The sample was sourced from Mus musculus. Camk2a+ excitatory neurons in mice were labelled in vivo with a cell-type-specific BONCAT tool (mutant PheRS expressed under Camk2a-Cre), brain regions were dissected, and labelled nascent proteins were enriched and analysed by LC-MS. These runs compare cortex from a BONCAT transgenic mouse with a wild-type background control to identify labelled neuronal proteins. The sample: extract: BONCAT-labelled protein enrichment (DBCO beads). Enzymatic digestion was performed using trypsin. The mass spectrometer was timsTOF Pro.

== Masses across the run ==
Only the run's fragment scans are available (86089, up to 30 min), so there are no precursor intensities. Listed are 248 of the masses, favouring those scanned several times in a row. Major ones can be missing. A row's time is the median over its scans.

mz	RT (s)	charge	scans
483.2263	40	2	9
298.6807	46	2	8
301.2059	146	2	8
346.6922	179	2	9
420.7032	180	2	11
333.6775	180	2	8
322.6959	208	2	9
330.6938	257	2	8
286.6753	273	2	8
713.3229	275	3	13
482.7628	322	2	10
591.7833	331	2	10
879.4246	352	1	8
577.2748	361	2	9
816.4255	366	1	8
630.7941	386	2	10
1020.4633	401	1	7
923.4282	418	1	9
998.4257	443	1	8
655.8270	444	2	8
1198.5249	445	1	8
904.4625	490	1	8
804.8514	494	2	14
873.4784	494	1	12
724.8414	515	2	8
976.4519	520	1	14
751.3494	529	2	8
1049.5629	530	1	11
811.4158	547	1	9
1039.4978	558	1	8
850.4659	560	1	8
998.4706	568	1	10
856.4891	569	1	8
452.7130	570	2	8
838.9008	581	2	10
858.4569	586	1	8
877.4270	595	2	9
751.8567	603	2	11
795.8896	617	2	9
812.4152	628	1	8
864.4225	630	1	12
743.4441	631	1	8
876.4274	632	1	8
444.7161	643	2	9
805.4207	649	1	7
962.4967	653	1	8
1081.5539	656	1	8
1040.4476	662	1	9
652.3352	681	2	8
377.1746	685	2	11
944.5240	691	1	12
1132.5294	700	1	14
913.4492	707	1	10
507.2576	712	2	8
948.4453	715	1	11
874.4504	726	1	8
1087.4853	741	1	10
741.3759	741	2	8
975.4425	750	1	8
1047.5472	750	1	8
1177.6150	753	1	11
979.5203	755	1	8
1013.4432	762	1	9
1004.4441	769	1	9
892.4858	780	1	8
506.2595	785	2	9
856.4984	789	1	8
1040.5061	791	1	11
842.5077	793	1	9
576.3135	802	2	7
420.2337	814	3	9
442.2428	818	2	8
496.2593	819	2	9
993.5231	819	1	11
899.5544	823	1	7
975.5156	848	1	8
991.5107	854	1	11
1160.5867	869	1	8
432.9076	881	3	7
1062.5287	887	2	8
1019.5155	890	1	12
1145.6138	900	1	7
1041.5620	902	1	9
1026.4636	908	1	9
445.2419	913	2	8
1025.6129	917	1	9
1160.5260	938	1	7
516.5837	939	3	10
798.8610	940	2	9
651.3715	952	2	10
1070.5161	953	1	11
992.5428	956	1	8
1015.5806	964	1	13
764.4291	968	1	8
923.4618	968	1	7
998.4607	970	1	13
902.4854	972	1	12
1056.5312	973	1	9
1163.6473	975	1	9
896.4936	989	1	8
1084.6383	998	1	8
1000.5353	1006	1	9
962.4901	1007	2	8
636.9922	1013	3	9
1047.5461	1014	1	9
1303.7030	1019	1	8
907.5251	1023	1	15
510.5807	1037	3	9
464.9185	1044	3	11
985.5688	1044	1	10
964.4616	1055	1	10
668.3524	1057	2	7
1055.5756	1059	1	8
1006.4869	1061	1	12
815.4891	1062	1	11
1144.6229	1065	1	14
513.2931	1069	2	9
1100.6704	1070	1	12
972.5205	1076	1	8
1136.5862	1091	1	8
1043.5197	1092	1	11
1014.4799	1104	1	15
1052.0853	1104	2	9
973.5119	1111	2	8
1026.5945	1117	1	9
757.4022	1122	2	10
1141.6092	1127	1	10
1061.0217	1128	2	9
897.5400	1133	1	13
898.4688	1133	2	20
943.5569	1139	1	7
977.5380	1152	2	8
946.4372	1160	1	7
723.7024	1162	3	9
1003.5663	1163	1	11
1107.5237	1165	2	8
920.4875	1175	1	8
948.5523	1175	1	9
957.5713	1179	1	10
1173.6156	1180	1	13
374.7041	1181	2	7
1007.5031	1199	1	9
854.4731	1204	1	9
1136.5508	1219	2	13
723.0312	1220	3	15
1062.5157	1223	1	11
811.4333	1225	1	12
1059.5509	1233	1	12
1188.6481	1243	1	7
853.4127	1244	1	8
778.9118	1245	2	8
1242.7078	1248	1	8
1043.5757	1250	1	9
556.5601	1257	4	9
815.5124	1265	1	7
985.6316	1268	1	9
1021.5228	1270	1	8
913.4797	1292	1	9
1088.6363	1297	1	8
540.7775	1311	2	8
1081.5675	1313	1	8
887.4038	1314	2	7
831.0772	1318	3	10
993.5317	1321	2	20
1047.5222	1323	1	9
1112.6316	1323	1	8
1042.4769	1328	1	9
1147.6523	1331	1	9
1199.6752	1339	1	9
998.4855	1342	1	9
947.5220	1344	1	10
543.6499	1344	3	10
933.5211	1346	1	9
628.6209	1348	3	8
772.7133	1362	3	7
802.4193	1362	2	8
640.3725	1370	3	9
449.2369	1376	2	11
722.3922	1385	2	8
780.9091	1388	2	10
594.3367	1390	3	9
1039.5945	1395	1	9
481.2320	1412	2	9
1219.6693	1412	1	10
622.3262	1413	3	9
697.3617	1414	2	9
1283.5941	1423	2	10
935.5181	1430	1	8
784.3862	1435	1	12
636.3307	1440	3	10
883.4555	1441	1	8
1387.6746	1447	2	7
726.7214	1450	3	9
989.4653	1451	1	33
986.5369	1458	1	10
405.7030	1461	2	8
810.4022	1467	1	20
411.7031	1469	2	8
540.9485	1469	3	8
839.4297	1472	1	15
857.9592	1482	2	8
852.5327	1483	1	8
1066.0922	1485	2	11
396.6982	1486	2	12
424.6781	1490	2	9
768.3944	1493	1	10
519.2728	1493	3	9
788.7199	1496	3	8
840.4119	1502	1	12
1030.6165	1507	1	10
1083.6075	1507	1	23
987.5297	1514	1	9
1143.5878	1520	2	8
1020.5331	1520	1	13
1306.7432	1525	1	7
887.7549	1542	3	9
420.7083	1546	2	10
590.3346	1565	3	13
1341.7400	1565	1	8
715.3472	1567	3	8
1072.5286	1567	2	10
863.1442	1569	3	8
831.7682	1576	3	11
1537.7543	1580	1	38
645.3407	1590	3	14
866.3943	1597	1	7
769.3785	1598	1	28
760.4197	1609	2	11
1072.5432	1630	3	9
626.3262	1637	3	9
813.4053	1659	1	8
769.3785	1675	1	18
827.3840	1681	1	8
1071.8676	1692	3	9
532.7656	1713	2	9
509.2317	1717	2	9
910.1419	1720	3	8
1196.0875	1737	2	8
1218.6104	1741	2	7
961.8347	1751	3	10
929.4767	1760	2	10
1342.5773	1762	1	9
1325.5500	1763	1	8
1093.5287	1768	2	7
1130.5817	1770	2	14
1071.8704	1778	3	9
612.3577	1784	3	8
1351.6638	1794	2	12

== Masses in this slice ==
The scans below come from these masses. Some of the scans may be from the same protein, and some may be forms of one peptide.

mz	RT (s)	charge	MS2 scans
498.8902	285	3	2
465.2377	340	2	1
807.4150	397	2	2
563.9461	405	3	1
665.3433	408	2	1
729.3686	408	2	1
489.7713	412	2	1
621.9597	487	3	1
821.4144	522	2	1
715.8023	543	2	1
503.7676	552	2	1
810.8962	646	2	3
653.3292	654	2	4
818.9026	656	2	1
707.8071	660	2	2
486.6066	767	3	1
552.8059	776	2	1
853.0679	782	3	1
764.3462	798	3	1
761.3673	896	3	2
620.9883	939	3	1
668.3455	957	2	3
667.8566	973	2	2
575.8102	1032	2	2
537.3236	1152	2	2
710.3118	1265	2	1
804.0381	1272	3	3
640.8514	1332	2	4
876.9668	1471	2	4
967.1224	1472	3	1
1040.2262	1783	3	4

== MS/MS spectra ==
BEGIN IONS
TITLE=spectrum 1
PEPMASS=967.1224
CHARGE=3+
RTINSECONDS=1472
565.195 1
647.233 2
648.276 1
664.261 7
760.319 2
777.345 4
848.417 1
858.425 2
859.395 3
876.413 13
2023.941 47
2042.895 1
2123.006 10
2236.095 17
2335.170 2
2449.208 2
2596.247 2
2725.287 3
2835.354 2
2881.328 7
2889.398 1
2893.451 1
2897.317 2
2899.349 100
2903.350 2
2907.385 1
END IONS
Candidate sequences:
- SSEM(ox)NVLVPQDDDYREFPIPEQFK | 90%
Assignments: 565.20 [b5], 647.23 [b6-NH3], 664.26 [b6], 760.32 [b7-NH3], 777.35 [b7], 848.42 [a8], 859.40 [b8-NH3], 876.41 [b8], 2023.94 [y16], 2123.01 [y17], 2236.10 [y18], 2335.17 [y19], 2449.21 [y20], 2596.25 [y21], 2725.29 [y22], 2899.35 [parent]

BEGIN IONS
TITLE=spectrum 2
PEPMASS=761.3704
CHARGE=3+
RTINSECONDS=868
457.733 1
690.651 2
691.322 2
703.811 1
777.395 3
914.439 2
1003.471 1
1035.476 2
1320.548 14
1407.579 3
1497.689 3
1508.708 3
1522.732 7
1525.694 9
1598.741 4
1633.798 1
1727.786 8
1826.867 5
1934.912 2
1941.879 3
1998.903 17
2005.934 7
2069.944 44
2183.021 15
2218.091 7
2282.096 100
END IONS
Candidate sequences:
- VLAGDVETHAEM(ox)VHGAFQAQR | 99%
Assignments: 457.73 [y8++], 690.65 [y19+++], 777.40 [y7], 1003.47 [y19-CH4SO++], 1035.48 [y19++], 1497.69 [y13], 1598.74 [y14], 1727.79 [y15], 1826.87 [y16], 1934.91 [y18-CH4SO], 1941.88 [y17], 1998.90 [y18], 2005.93 [y19-CH4SO], 2069.94 [y19], 2183.02 [y20], 2282.10 [parent]

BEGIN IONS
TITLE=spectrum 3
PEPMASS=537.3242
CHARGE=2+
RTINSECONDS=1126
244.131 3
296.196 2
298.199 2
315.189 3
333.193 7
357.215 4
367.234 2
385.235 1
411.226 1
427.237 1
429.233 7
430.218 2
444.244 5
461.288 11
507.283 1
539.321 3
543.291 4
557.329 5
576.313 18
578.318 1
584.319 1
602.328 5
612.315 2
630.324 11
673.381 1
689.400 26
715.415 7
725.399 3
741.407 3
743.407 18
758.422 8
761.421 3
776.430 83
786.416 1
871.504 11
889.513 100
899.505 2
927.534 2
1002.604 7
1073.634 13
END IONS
Candidate sequences:
- AILSLDKWK | 99%
Assignments: 244.13 [internal-DK], 333.19 [y2], 357.22 [internal-LDK], 367.23 [b4-H2O], 429.23 [internal-LSLD], 444.24 [internal-SLDK], 461.29 [y3], 543.29 [internal-LDKW], 576.31 [y4], 689.40 [y5], 758.42 [y6-H2O], 776.43 [y6], 871.50 [y7-H2O], 889.51 [y7], 927.53 [b8], 1002.60 [y8], 1073.63 [parent]

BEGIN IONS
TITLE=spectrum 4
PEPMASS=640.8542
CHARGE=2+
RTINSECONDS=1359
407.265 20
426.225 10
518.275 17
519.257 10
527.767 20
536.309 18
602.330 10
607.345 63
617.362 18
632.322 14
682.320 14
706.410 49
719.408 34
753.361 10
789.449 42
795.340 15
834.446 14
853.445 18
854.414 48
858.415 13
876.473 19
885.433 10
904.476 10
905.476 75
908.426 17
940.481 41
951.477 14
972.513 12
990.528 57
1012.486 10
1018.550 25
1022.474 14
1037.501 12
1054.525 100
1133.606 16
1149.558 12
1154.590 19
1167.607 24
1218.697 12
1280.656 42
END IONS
Candidate sequences:
- LINSM(ox)VAEFLK | 99%
Assignments: 407.27 [y3], 519.26 [y9-NH3++], 527.77 [y9++], 536.31 [y4], 607.35 [y5], 706.41 [y6], 789.45 [y7-CH4SO], 853.45 [y7], 940.48 [y8], 990.53 [y9-CH4SO], 1037.50 [y9-NH3], 1054.53 [y9], 1167.61 [y10]

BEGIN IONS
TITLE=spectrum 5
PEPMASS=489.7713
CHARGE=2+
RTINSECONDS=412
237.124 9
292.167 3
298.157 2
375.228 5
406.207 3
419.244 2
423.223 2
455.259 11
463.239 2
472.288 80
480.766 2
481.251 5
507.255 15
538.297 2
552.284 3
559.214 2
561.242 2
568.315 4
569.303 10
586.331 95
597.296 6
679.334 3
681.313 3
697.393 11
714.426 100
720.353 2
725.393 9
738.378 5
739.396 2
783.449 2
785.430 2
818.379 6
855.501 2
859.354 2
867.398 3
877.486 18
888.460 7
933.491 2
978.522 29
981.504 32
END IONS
Candidate sequences:
- TYKNPSLR | 99%
Assignments: 237.12 [a2], 292.17 [internal-YK], 406.21 [internal-YKN], 455.26 [y4-NH3], 472.29 [y4], 480.77 [parent-H2O++], 507.26 [b4], 568.32 [y5-H2O], 569.30 [y5-NH3], 586.33 [y5], 697.39 [y6-NH3], 714.43 [y6], 877.49 [y7]

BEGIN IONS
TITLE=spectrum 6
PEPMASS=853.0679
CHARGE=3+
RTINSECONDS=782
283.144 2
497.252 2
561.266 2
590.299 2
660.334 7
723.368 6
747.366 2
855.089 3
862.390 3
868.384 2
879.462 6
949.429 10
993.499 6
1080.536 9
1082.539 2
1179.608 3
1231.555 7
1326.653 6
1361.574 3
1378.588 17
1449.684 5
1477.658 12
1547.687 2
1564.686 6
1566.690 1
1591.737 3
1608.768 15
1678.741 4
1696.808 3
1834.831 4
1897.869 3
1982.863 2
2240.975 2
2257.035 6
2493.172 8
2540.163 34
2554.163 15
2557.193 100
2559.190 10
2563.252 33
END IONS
Candidate sequences:
- DGKPYVSDSPGQM(ox)VSNGVM(ox)STAAVK | 99%
Assignments: 283.14 [b3-H2O], 497.25 [y10++], 561.27 [b5], 590.30 [y12++], 660.33 [b6], 723.37 [y7], 747.37 [b7], 862.39 [b8], 868.38 [b17++], 879.46 [y9], 949.43 [b9], 993.50 [y10], 1080.54 [y11], 1179.61 [y12], 1231.56 [b12], 1326.65 [y13], 1361.57 [b13-NH3], 1378.59 [b13], 1477.66 [b14], 1547.69 [b15-NH3], 1564.69 [b15], 1591.74 [y16-NH3], 1608.77 [y16], 1678.74 [b16], 1834.83 [b18], 1897.87 [y19], 2240.98 [b22], 2257.04 [y22], 2557.19 [parent]

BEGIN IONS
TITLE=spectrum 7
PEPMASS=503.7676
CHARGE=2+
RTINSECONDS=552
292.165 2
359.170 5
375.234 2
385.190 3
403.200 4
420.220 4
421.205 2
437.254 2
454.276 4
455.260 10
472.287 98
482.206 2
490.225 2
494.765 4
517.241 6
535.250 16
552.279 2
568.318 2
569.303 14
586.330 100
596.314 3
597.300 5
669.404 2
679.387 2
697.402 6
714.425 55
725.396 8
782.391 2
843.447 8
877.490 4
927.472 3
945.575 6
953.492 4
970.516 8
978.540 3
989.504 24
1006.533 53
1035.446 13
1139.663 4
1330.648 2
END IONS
Relative to scan 5, this peptide measures about 27.99 Da heavier. Recurring here: scan 5's y4, y5, y6 and y7. Shifted by that mass: that scan's b4 to 535.25.
Candidate sequences:
- (fo)-TYKNPSLR | 85%
- something else | 15%
Assignments: 292.17 [internal-YK], 375.23 [y3], 403.20 [b3-H2O], 421.21 [b3], 454.28 [y4-H2O], 455.26 [y4-NH3], 472.29 [y4], 494.77 [parent-H2O++], 517.24 [b4-H2O], 535.25 [b4], 568.32 [y5-H2O], 569.30 [y5-NH3], 586.33 [y5], 697.40 [y6-NH3], 714.43 [y6], 877.49 [y7], 1006.53 [parent]

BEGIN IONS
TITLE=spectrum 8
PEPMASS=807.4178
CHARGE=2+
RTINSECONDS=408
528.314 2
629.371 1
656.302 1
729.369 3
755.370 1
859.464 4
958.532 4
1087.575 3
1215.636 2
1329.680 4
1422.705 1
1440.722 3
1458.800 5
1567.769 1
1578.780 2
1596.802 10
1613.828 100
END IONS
Candidate sequences:
- GVQNQEVETTGARPK | 99%
Assignments: 629.37 [y6], 656.30 [b6], 729.37 [y13++], 755.37 [b7], 859.46 [y8], 958.53 [y9], 1087.58 [y10], 1215.64 [y11], 1329.68 [y12], 1440.72 [y13-NH3], 1613.83 [parent]

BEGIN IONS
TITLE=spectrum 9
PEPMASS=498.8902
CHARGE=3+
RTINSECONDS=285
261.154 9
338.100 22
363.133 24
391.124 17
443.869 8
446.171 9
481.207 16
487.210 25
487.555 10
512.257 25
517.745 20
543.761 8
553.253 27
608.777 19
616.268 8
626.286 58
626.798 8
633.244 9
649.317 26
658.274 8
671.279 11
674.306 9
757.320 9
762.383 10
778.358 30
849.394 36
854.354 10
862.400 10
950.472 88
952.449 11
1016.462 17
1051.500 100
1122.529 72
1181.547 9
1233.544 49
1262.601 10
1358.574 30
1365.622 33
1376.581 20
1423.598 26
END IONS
Candidate sequences:
- ENEATTAEHNHNK | 99%
Assignments: 261.15 [y2], 512.26 [y4], 553.25 [y10-NH3++], 626.29 [y11++], 649.32 [y5], 674.31 [y12-H2O++], 778.36 [y6], 849.39 [y7], 1051.50 [y9], 1122.53 [y10], 1233.54 [y11-H2O], 1365.62 [y12]

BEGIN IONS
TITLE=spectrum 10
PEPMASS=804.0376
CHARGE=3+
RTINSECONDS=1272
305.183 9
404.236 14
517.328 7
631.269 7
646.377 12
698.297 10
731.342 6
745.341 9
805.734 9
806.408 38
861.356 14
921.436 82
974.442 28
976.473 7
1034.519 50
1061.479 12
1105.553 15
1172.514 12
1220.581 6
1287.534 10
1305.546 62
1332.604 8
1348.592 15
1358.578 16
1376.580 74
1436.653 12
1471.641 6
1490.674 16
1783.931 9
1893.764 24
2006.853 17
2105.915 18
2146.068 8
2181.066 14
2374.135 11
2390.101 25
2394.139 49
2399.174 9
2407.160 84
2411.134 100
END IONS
Candidate sequences:
- TEGC(cam)HLYLSEDALDC(cam)EIVSAK | 99%
Assignments: 305.18 [y3], 517.33 [y5], 646.38 [y6], 698.30 [b6], 745.34 [b13++], 806.41 [y7], 861.36 [b7], 921.44 [y8], 974.44 [b8], 1034.52 [y9], 1061.48 [b9], 1105.55 [y10], 1172.51 [b10-H2O], 1220.58 [y11], 1287.53 [b11-H2O], 1305.55 [b11], 1332.60 [y12-NH3], 1348.59 [a12], 1358.58 [b12-H2O], 1376.58 [b12], 1436.65 [y13], 1471.64 [b13-H2O], 1893.76 [b16], 2006.85 [b17], 2105.92 [b18]

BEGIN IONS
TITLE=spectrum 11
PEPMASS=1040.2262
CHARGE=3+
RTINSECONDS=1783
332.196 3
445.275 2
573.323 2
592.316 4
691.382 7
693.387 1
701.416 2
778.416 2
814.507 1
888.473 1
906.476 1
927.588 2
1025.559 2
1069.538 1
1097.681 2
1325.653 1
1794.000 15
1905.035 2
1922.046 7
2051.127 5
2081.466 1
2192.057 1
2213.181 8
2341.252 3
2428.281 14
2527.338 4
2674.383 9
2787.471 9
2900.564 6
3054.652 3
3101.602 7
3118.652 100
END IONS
Candidate sequences:
- AFLLM(ox)VSQYQQPQENEVAVLLKPISEK | 99%
Assignments: 332.20 [b3], 445.28 [b4], 573.32 [y5], 592.32 [b5], 691.38 [b6], 701.42 [y6], 778.42 [b7], 814.51 [y7], 888.47 [b8-H2O], 906.48 [b8], 927.59 [y8], 1025.56 [y18++], 1069.54 [b9], 1097.68 [y10], 1325.65 [b11], 1794.00 [y16], 1905.04 [y17-NH3], 1922.05 [y17], 2192.06 [b19], 2213.18 [y19], 2341.25 [y20], 2428.28 [y21], 2527.34 [y22], 2674.38 [y23], 2787.47 [y24], 2900.56 [y25], 3118.65 [parent]

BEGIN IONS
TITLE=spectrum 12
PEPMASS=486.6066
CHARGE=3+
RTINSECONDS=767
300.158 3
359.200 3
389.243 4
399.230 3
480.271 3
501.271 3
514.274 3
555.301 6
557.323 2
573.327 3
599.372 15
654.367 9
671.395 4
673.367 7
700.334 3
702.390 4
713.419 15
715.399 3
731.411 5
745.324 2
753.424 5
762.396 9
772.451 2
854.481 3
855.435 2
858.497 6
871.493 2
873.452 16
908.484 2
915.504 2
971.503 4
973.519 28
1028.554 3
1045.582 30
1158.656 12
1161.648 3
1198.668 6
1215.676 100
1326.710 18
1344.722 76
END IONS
Candidate sequences:
- IEGLSSTVVGRPSR | 90%
Assignments: 300.16 [b3], 359.20 [y3], 555.30 [y5-NH3], 654.37 [y6-NH3], 671.40 [y6], 753.42 [y7-NH3], 854.48 [y8-NH3], 1028.55 [y10-NH3], 1045.58 [y10], 1158.66 [y11], 1198.67 [y12-NH3], 1215.68 [y12], 1326.71 [y13-H2O], 1344.72 [y13]

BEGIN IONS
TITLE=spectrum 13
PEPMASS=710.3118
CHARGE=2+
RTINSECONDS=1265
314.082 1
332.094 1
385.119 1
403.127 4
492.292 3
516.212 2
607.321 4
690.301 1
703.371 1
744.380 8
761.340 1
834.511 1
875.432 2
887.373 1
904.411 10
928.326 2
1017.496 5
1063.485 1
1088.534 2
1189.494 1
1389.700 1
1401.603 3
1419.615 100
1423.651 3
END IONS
Candidate sequences:
- C(pyrocam)STALC(cam)HDFLGR | 70%
- something else | 30%
Assignments: 314.08 [b3-H2O], 332.09 [b3], 385.12 [b4-H2O], 403.13 [b4], 492.29 [y4], 516.21 [b5], 607.32 [y5], 744.38 [y6], 887.37 [y7-NH3], 904.41 [y7], 928.33 [b8], 1017.50 [y8], 1088.53 [y9], 1419.62 [parent]

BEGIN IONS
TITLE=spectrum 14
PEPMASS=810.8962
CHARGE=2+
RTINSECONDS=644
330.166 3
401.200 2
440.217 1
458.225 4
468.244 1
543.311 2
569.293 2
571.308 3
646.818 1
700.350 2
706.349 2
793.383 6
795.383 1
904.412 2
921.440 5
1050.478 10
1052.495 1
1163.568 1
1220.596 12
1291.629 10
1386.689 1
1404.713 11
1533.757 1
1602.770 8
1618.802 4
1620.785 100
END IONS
Candidate sequences:
- SELAGIEQSHTSAYK | 99%
Assignments: 330.17 [b3], 401.20 [b4], 440.22 [b5-H2O], 458.23 [b5], 468.24 [y4], 543.31 [a6], 569.29 [y5], 571.31 [b6], 700.35 [b7], 706.35 [y6], 793.38 [y7], 904.41 [y8-NH3], 921.44 [y8], 1050.48 [y9], 1052.50 [b10], 1163.57 [y10], 1220.60 [y11], 1291.63 [y12], 1386.69 [y13-H2O], 1404.71 [y13], 1533.76 [y14], 1620.79 [parent]

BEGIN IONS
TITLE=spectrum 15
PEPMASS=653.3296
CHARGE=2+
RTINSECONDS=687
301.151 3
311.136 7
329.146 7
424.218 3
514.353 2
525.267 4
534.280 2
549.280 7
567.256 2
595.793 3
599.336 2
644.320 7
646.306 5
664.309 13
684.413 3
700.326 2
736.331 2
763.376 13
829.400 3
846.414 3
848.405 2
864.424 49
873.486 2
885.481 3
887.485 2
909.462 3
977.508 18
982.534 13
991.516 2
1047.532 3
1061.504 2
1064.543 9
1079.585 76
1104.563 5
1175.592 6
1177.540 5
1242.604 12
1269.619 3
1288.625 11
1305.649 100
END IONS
Candidate sequences:
- (fo)-VNSITVDNC(cam)KK | 90%
Assignments: 301.15 [a3], 311.14 [b3-H2O], 329.15 [b3], 424.22 [b4-H2O], 525.27 [b5-H2O], 549.28 [y4], 644.32 [parent-H2O++], 664.31 [y5], 763.38 [y6], 846.41 [y7-H2O], 864.42 [y7], 977.51 [y8], 1064.54 [y9], 1305.65 [parent]

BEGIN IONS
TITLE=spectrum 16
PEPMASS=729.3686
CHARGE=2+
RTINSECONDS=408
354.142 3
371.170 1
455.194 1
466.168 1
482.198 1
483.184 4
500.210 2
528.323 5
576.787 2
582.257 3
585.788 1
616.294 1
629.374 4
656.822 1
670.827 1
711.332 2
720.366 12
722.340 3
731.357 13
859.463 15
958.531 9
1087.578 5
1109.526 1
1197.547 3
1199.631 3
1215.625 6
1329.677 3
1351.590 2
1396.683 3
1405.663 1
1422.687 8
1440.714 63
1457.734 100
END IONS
Against scan 8, this peptide measures about 156.10 Da lighter. The peaks in common include scan 8's y6, y8, y9, y10, y11 and y12. Shifted by that mass: scan 8's b6 to 500.21 (b4 here).
Candidate sequences:
- QNQEVETTGARPK | 99%
Assignments: 354.14 [b3-NH3], 371.17 [b3], 482.20 [b4-H2O], 483.18 [b4-NH3], 500.21 [b4], 528.32 [y5], 582.26 [b5-NH3], 629.37 [y6], 656.82 [y12-NH3++], 720.37 [parent-H2O++], 859.46 [y8], 958.53 [y9], 1087.58 [y10], 1197.55 [b11-NH3], 1215.63 [y11], 1329.68 [y12], 1457.73 [parent]

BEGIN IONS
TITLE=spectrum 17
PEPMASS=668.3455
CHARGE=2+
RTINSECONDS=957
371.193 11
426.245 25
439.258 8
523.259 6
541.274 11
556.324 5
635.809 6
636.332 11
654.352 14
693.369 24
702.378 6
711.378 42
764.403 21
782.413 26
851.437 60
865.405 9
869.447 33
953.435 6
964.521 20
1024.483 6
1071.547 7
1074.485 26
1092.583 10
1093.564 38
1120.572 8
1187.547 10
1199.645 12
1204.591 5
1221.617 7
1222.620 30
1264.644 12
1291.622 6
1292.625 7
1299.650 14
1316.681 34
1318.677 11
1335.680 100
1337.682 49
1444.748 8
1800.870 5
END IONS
Candidate sequences:
- LEQ(-nh3)LSAGLDGPPR | 50%
- something else | 50%
Assignments: 426.25 [y4], 523.26 [y5-H2O], 541.27 [y5], 654.35 [y6], 693.37 [y7-H2O], 711.38 [y7], 764.40 [y8-H2O], 782.41 [y8], 851.44 [y9-H2O], 869.45 [y9], 964.52 [y10-H2O], 1093.56 [y11], 1204.59 [y12-H2O], 1222.62 [y12]

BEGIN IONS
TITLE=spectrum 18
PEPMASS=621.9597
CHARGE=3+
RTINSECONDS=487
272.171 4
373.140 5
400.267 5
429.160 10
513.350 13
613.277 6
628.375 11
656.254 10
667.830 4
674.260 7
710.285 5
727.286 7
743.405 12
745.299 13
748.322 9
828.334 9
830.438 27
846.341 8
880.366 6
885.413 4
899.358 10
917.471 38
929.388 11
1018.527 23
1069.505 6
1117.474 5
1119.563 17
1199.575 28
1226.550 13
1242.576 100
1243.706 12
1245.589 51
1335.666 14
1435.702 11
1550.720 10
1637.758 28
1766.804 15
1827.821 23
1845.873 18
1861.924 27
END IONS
Candidate sequences:
- PESDTGSATTSSDDIKPR | 99%
Assignments: 272.17 [y2], 400.27 [y3], 429.16 [b4], 513.35 [y4], 628.38 [y5], 656.25 [b7-H2O], 667.83 [y13++], 674.26 [b7], 727.29 [b8-H2O], 743.41 [y6], 745.30 [b8], 828.33 [b9-H2O], 830.44 [y7], 846.34 [b9], 917.47 [y8], 929.39 [b10-H2O], 1018.53 [y9], 1119.56 [y10], 1435.70 [y14], 1550.72 [y15], 1637.76 [y16], 1766.80 [y17]

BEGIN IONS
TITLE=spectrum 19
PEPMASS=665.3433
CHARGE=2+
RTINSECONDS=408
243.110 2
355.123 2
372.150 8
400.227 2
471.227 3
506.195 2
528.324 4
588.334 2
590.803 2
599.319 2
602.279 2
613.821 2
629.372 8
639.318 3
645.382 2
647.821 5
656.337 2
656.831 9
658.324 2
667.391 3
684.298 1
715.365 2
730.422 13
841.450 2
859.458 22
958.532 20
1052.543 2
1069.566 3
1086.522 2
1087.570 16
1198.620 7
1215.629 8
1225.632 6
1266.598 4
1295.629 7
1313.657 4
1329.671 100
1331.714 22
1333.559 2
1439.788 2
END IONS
Compared with scan 16, the neutral mass is about 128.05 Da lighter. Recurring here: scan 16's y5, y6, y8, y9, y10 and y11. Shifted by that mass: scan 16's b4 to 372.15 (b3 here).
Candidate sequences:
- NQEVETTGARPK | 99%
Assignments: 243.11 [b2], 355.12 [b3-NH3], 372.15 [b3], 471.23 [b4], 528.32 [y5], 599.32 [y11-H2O++], 629.37 [y6], 656.34 [parent-H2O++], 656.83 [parent-NH3++], 730.42 [y7], 841.45 [y8-H2O], 859.46 [y8], 958.53 [y9], 1069.57 [y10-H2O], 1086.52 [b10], 1087.57 [y10], 1198.62 [y11-NH3], 1215.63 [y11], 1329.67 [parent]

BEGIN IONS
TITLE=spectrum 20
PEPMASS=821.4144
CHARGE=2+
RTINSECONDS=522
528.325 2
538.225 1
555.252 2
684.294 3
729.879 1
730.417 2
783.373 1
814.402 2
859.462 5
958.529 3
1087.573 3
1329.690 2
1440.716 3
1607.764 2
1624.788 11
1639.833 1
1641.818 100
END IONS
Candidate sequences:
- (fo)-GVQNQEVETTGARPK | 35%
- something else | 65%
Assignments: 528.33 [y5], 538.23 [b5-NH3], 555.25 [b5], 684.29 [b6], 730.42 [y7], 859.46 [y8], 958.53 [y9], 1087.57 [y10], 1440.72 [y13-NH3], 1641.82 [parent]

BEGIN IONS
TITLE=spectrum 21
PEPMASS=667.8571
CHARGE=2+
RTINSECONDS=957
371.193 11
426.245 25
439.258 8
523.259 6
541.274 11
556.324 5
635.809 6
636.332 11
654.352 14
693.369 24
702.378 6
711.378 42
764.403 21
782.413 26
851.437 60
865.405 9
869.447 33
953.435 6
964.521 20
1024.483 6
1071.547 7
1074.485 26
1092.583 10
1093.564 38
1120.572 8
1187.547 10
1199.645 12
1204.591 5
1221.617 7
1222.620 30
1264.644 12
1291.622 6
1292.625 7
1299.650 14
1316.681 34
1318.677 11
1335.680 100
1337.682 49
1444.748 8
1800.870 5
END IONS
Candidate sequences:
- LEQLS(-h2o)AGLDGPPR | 85%
- something else | 15%
Assignments: 371.19 [b3], 426.25 [y4], 523.26 [y5-H2O], 541.27 [y5], 654.35 [y6], 693.37 [y7-H2O], 711.38 [y7], 764.40 [y8-H2O], 782.41 [y8], 851.44 [y9], 964.52 [y10], 1092.58 [y11], 1204.59 [y12-NH3], 1221.62 [y12]

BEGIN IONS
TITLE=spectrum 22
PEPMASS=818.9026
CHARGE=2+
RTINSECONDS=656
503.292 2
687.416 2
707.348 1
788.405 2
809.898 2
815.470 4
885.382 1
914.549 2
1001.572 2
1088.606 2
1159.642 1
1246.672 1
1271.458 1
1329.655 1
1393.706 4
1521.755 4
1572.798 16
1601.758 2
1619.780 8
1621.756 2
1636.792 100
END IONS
Candidate sequences:
- DQM(ox)SASSVQALAERK | 99%
Assignments: 503.29 [y4], 687.42 [y6], 809.90 [parent-H2O++], 815.47 [y7], 914.55 [y8], 1001.57 [y9], 1088.61 [y10], 1159.64 [y11], 1246.67 [y12], 1393.71 [y13], 1521.76 [y14], 1636.79 [parent]

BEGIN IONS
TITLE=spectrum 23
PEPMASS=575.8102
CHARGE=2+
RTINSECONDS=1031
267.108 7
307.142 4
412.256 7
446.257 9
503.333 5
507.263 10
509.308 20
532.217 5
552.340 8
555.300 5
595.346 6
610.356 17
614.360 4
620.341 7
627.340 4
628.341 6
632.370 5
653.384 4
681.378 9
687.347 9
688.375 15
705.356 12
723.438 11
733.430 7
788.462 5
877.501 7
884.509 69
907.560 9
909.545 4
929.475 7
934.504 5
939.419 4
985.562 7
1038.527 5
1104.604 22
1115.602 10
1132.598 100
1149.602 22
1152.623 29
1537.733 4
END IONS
Candidate sequences:
- (fo)-HTPVLELEGK | 40%
- something else | 60%
Assignments: 267.11 [b2], 446.26 [y4], 552.34 [internal-PVLEL], 681.38 [internal-PVLELE], 687.35 [b6-H2O], 688.38 [y6], 705.36 [b6], 884.51 [y8], 929.48 [b8-H2O], 985.56 [y9]

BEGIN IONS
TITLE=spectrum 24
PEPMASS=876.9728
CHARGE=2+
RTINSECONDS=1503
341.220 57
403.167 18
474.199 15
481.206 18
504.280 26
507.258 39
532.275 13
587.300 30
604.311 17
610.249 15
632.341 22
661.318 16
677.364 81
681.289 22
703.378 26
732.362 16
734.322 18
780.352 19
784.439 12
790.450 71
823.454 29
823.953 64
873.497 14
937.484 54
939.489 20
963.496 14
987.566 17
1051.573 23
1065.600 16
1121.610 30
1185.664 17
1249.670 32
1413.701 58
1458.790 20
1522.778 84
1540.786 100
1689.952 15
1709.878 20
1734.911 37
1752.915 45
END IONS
Candidate sequences:
- VIQYGAALM(ox)LGLGM(ox)VGK | 99%
Assignments: 341.22 [b3], 504.28 [b4], 507.26 [y5], 632.34 [b6], 677.36 [y7], 703.38 [b7], 790.45 [y8], 937.48 [y9], 963.50 [b9], 1121.61 [y11], 1185.66 [y13-CH4SO], 1249.67 [y13], 1540.79 [y15]

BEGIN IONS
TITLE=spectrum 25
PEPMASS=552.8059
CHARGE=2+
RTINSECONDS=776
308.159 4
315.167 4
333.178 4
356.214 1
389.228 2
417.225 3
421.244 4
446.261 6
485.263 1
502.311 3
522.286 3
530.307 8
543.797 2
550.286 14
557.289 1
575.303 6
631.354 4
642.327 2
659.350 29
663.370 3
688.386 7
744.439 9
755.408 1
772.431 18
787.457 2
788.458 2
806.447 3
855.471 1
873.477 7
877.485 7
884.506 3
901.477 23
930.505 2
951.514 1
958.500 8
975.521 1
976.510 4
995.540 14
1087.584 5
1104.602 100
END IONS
Candidate sequences:
- HT(-h2o)PVLELEGK | 90%
Assignments: 315.17 [y3-H2O], 333.18 [y3], 389.23 [a4], 417.23 [b4], 446.26 [y4], 485.26 [internal-LELE], 502.31 [a5], 530.31 [b5], 543.80 [parent-H2O++], 557.29 [y5-H2O], 575.30 [y5], 631.35 [a6], 659.35 [b6], 688.39 [y6], 744.44 [a7], 772.43 [b7], 787.46 [y7], 873.48 [a8], 884.51 [y8], 901.48 [b8], 930.51 [a9], 958.50 [b9], 1104.60 [parent]

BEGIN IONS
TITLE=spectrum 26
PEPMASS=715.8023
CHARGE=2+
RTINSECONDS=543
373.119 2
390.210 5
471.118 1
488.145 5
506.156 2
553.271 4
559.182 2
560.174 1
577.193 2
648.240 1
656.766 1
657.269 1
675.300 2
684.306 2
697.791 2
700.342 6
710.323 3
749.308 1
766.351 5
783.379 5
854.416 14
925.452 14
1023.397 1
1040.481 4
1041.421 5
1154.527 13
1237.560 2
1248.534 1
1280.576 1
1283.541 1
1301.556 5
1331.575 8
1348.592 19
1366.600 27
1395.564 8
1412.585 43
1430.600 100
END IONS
Candidate sequences:
- EM(ox)NDAAT(-h2o)FYTNR | 90%
Assignments: 373.12 [b3-H2O], 390.21 [y3], 488.15 [b4-H2O], 506.16 [b4], 553.27 [y4], 559.18 [b5-H2O], 577.19 [b5], 700.34 [y5], 766.35 [y6-NH3], 783.38 [y6], 854.42 [y7], 925.45 [y8], 1023.40 [b9-H2O], 1040.48 [y9], 1154.53 [y10], 1237.56 [y11-CH4SO], 1283.54 [y11-H2O], 1301.56 [y11], 1430.60 [parent]

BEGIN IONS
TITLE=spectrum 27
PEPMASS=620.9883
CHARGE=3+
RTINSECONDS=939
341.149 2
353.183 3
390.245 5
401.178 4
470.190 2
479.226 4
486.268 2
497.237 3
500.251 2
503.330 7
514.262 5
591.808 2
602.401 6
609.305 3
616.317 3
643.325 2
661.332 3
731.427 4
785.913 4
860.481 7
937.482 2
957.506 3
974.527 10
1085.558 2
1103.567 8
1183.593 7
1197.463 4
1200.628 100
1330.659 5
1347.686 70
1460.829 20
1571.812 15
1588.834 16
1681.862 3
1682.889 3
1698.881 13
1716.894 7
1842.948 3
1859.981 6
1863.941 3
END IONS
Candidate sequences:
- GSQQLFPENEEVISKR | 99%
Assignments: 390.25 [y3], 401.18 [b4], 470.19 [internal-PENE], 486.27 [a5], 497.24 [b5-NH3], 503.33 [y4], 514.26 [b5], 591.81 [y10-H2O++], 602.40 [y5], 643.33 [b6-H2O], 661.33 [b6], 785.91 [y13-H2O++], 860.48 [y7], 957.51 [y8-NH3], 974.53 [y8], 1085.56 [y9-H2O], 1103.57 [y9], 1183.59 [y10-NH3], 1200.63 [y10], 1330.66 [y11-NH3], 1347.69 [y11], 1571.81 [y13-NH3], 1588.83 [y13], 1698.88 [y14-H2O], 1716.89 [y14]

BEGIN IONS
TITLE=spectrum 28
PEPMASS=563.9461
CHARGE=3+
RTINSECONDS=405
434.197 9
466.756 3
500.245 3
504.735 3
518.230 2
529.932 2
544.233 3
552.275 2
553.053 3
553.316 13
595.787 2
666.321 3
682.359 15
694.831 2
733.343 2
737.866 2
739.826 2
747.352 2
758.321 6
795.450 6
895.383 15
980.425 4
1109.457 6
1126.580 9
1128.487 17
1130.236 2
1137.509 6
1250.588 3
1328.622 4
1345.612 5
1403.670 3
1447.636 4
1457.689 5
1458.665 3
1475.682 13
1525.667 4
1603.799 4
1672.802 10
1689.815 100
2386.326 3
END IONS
Candidate sequences:
- SQERPC(cam)HLELHQR | 99%
Assignments: 466.76 [y7++], 504.74 [b8++], 553.32 [y4], 682.36 [y5], 737.87 [y11++], 758.32 [b6], 795.45 [y6], 895.38 [b7], 1137.51 [b9], 1250.59 [b10], 1457.69 [y11-NH3], 1689.82 [parent]

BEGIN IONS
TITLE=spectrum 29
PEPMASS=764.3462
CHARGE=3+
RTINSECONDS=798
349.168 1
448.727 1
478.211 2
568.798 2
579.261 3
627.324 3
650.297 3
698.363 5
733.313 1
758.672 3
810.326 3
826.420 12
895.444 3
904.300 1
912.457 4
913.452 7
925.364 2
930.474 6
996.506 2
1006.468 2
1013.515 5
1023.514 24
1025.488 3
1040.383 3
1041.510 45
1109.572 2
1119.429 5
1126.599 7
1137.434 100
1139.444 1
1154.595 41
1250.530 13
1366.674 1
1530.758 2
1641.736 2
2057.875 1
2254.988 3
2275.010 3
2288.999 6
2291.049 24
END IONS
Candidate sequences:
- LTFHGAAQSQLPDDC(cam)ATEDSK | 99%
Assignments: 349.17 [y3], 478.21 [y4], 568.80 [b11-H2O++], 579.26 [y5], 627.32 [b6], 650.30 [y6], 698.36 [b7], 733.31 [y13++], 758.67 [parent-NH3+++], 810.33 [y7], 826.42 [b8], 895.44 [b9-H2O], 913.45 [b9], 925.36 [y8], 1013.52 [a10], 1023.51 [b10-H2O], 1040.38 [y9], 1041.51 [b10], 1119.43 [y10-H2O], 1126.60 [a11], 1137.43 [y10], 1154.60 [b11], 1250.53 [y11], 1366.67 [b13], 1641.74 [b15], 2057.88 [b19]

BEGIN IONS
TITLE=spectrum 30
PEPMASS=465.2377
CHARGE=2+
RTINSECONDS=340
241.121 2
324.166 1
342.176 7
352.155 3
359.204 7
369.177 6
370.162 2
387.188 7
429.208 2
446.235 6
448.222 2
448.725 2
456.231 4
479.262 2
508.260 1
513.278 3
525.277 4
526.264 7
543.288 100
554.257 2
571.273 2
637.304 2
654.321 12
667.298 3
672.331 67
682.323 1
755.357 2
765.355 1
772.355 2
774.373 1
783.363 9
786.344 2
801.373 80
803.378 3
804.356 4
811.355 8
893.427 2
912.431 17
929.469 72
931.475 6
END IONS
Candidate sequences:
- KEEPSPSR | 99%
Assignments: 241.12 [b2-NH3], 342.18 [y3-NH3], 359.20 [y3], 369.18 [b3-H2O], 370.16 [b3-NH3], 387.19 [b3], 429.21 [y4-NH3], 446.24 [y4], 456.23 [parent-H2O++], 525.28 [y5-H2O], 526.26 [y5-NH3], 543.29 [y5], 571.27 [b5], 654.32 [y6-H2O], 672.33 [y6], 755.36 [b7], 783.36 [y7-H2O], 801.37 [y7], 929.47 [parent]

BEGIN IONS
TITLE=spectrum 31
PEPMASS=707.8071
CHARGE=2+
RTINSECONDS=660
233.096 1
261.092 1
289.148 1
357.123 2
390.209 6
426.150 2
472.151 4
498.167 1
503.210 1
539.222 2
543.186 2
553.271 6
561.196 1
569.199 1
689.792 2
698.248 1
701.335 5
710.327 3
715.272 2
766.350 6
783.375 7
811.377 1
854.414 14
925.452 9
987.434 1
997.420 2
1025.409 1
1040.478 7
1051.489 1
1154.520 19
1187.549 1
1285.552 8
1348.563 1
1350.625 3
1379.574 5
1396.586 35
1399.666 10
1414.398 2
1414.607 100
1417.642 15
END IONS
Compared with scan 26, this peptide measures about 15.99 Da lighter. The peaks in common include that scan's y3, y4, y6, y7, y8, y9 and y10. Shifted by that mass: that scan's b5 to 561.20, y11 to 1285.55.
Candidate sequences:
- EMNDAAT(-h2o)FYTNR | 90%
Assignments: 233.10 [a2], 261.09 [b2], 357.12 [b3-H2O], 390.21 [y3], 472.15 [b4-H2O], 543.19 [b5-H2O], 553.27 [y4], 561.20 [b5], 698.25 [b7-NH3], 715.27 [b7], 766.35 [y6-NH3], 783.38 [y6], 854.41 [y7], 925.45 [y8], 1025.41 [b9], 1040.48 [y9], 1154.52 [y10], 1285.55 [y11], 1414.61 [parent]

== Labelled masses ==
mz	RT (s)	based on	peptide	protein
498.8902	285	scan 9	ENEATTAEHNHNK	Btbd8
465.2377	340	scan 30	KEEPSPSR	Cap2
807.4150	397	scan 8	GVQNQEVETTGARPK	Btbd8
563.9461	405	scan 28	SQERPC(cam)HLELHQR	Btbd8
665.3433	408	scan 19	NQEVETTGARPK	Btbd8
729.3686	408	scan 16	QNQEVETTGARPK	Btbd8
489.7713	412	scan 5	TYKNPSLR	Cap2
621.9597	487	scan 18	PESDTGSATTSSDDIKPR	Btbd8
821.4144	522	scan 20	(fo)-GVQNQEVETTGARPK (only a guess)	Btbd8, if the peptide is right
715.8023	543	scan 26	EM(ox)NDAAT(-h2o)FYTNR	Cap2
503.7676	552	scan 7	(fo)-TYKNPSLR	Cap2
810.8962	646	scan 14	SELAGIEQSHTSAYK	Btbd8
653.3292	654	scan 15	(fo)-VNSITVDNC(cam)KK	Cap2
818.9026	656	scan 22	DQM(ox)SASSVQALAERK	Stx6
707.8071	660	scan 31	EMNDAAT(-h2o)FYTNR	Cap2
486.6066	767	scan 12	IEGLSSTVVGRPSR	Btbd8
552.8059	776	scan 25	HT(-h2o)PVLELEGK	Cap2
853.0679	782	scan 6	DGKPYVSDSPGQM(ox)VSNGVM(ox)STAAVK	Btbd8
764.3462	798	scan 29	LTFHGAAQSQLPDDC(cam)ATEDSK	Btbd8
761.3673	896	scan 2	VLAGDVETHAEM(ox)VHGAFQAQR	Cap2
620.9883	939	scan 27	GSQQLFPENEEVISKR	Btbd8
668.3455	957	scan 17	LEQ(-nh3)LSAGLDGPPR (uncertain)	Cap2, if the peptide is right
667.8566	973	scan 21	LEQLS(-h2o)AGLDGPPR	Cap2
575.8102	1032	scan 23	(fo)-HTPVLELEGK (only a guess)	Cap2, if the peptide is right
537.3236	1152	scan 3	AILSLDKWK	Slc23a2
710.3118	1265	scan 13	C(pyrocam)STALC(cam)HDFLGR (uncertain)	Btbd8, if the peptide is right
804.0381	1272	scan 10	TEGC(cam)HLYLSEDALDC(cam)EIVSAK	Cap2
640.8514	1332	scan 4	LINSM(ox)VAEFLK	Cap2
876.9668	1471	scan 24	VIQYGAALM(ox)LGLGM(ox)VGK	Slc23a2
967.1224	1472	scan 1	SSEM(ox)NVLVPQDDDYREFPIPEQFK	Cap2
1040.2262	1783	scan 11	AFLLM(ox)VSQYQQPQENEVAVLLKPISEK	Cap2

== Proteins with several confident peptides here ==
- Scans 1, 2, 4, 5, 7, 10, 11, 15, 21, 25, 26, 30 and 31: 11 peptides of Adenylyl cyclase-associated protein 2 (Cap2, Q9CYT6). These scans cover residues 18-30, 52-62, 66-113, 158-169, 253-260, 286-293, 320-329, 369-379 and 415-459 of its 476 residues. Scans 17 and 23 may belong here too.
- Scans 3 and 24: 2 peptides of Solute carrier family 23 member 2 (Slc23a2, Q9EPR4). These scans cover residues 178-186 and 456-472 of its 648 residues.
- Scans 6, 8, 9, 12, 14, 16, 18, 19, 27, 28 and 29: 11 peptides of BTB/POZ domain-containing protein 8 (Btbd8, D3YUB6). These scans cover residues 643-656, 670-684, 748-772, 1023-1037, 1130-1150, 1208-1225, 1450-1462, 1503-1518 and 1537-1549 of its 1751 residues. Scans 13 and 20 may belong here too.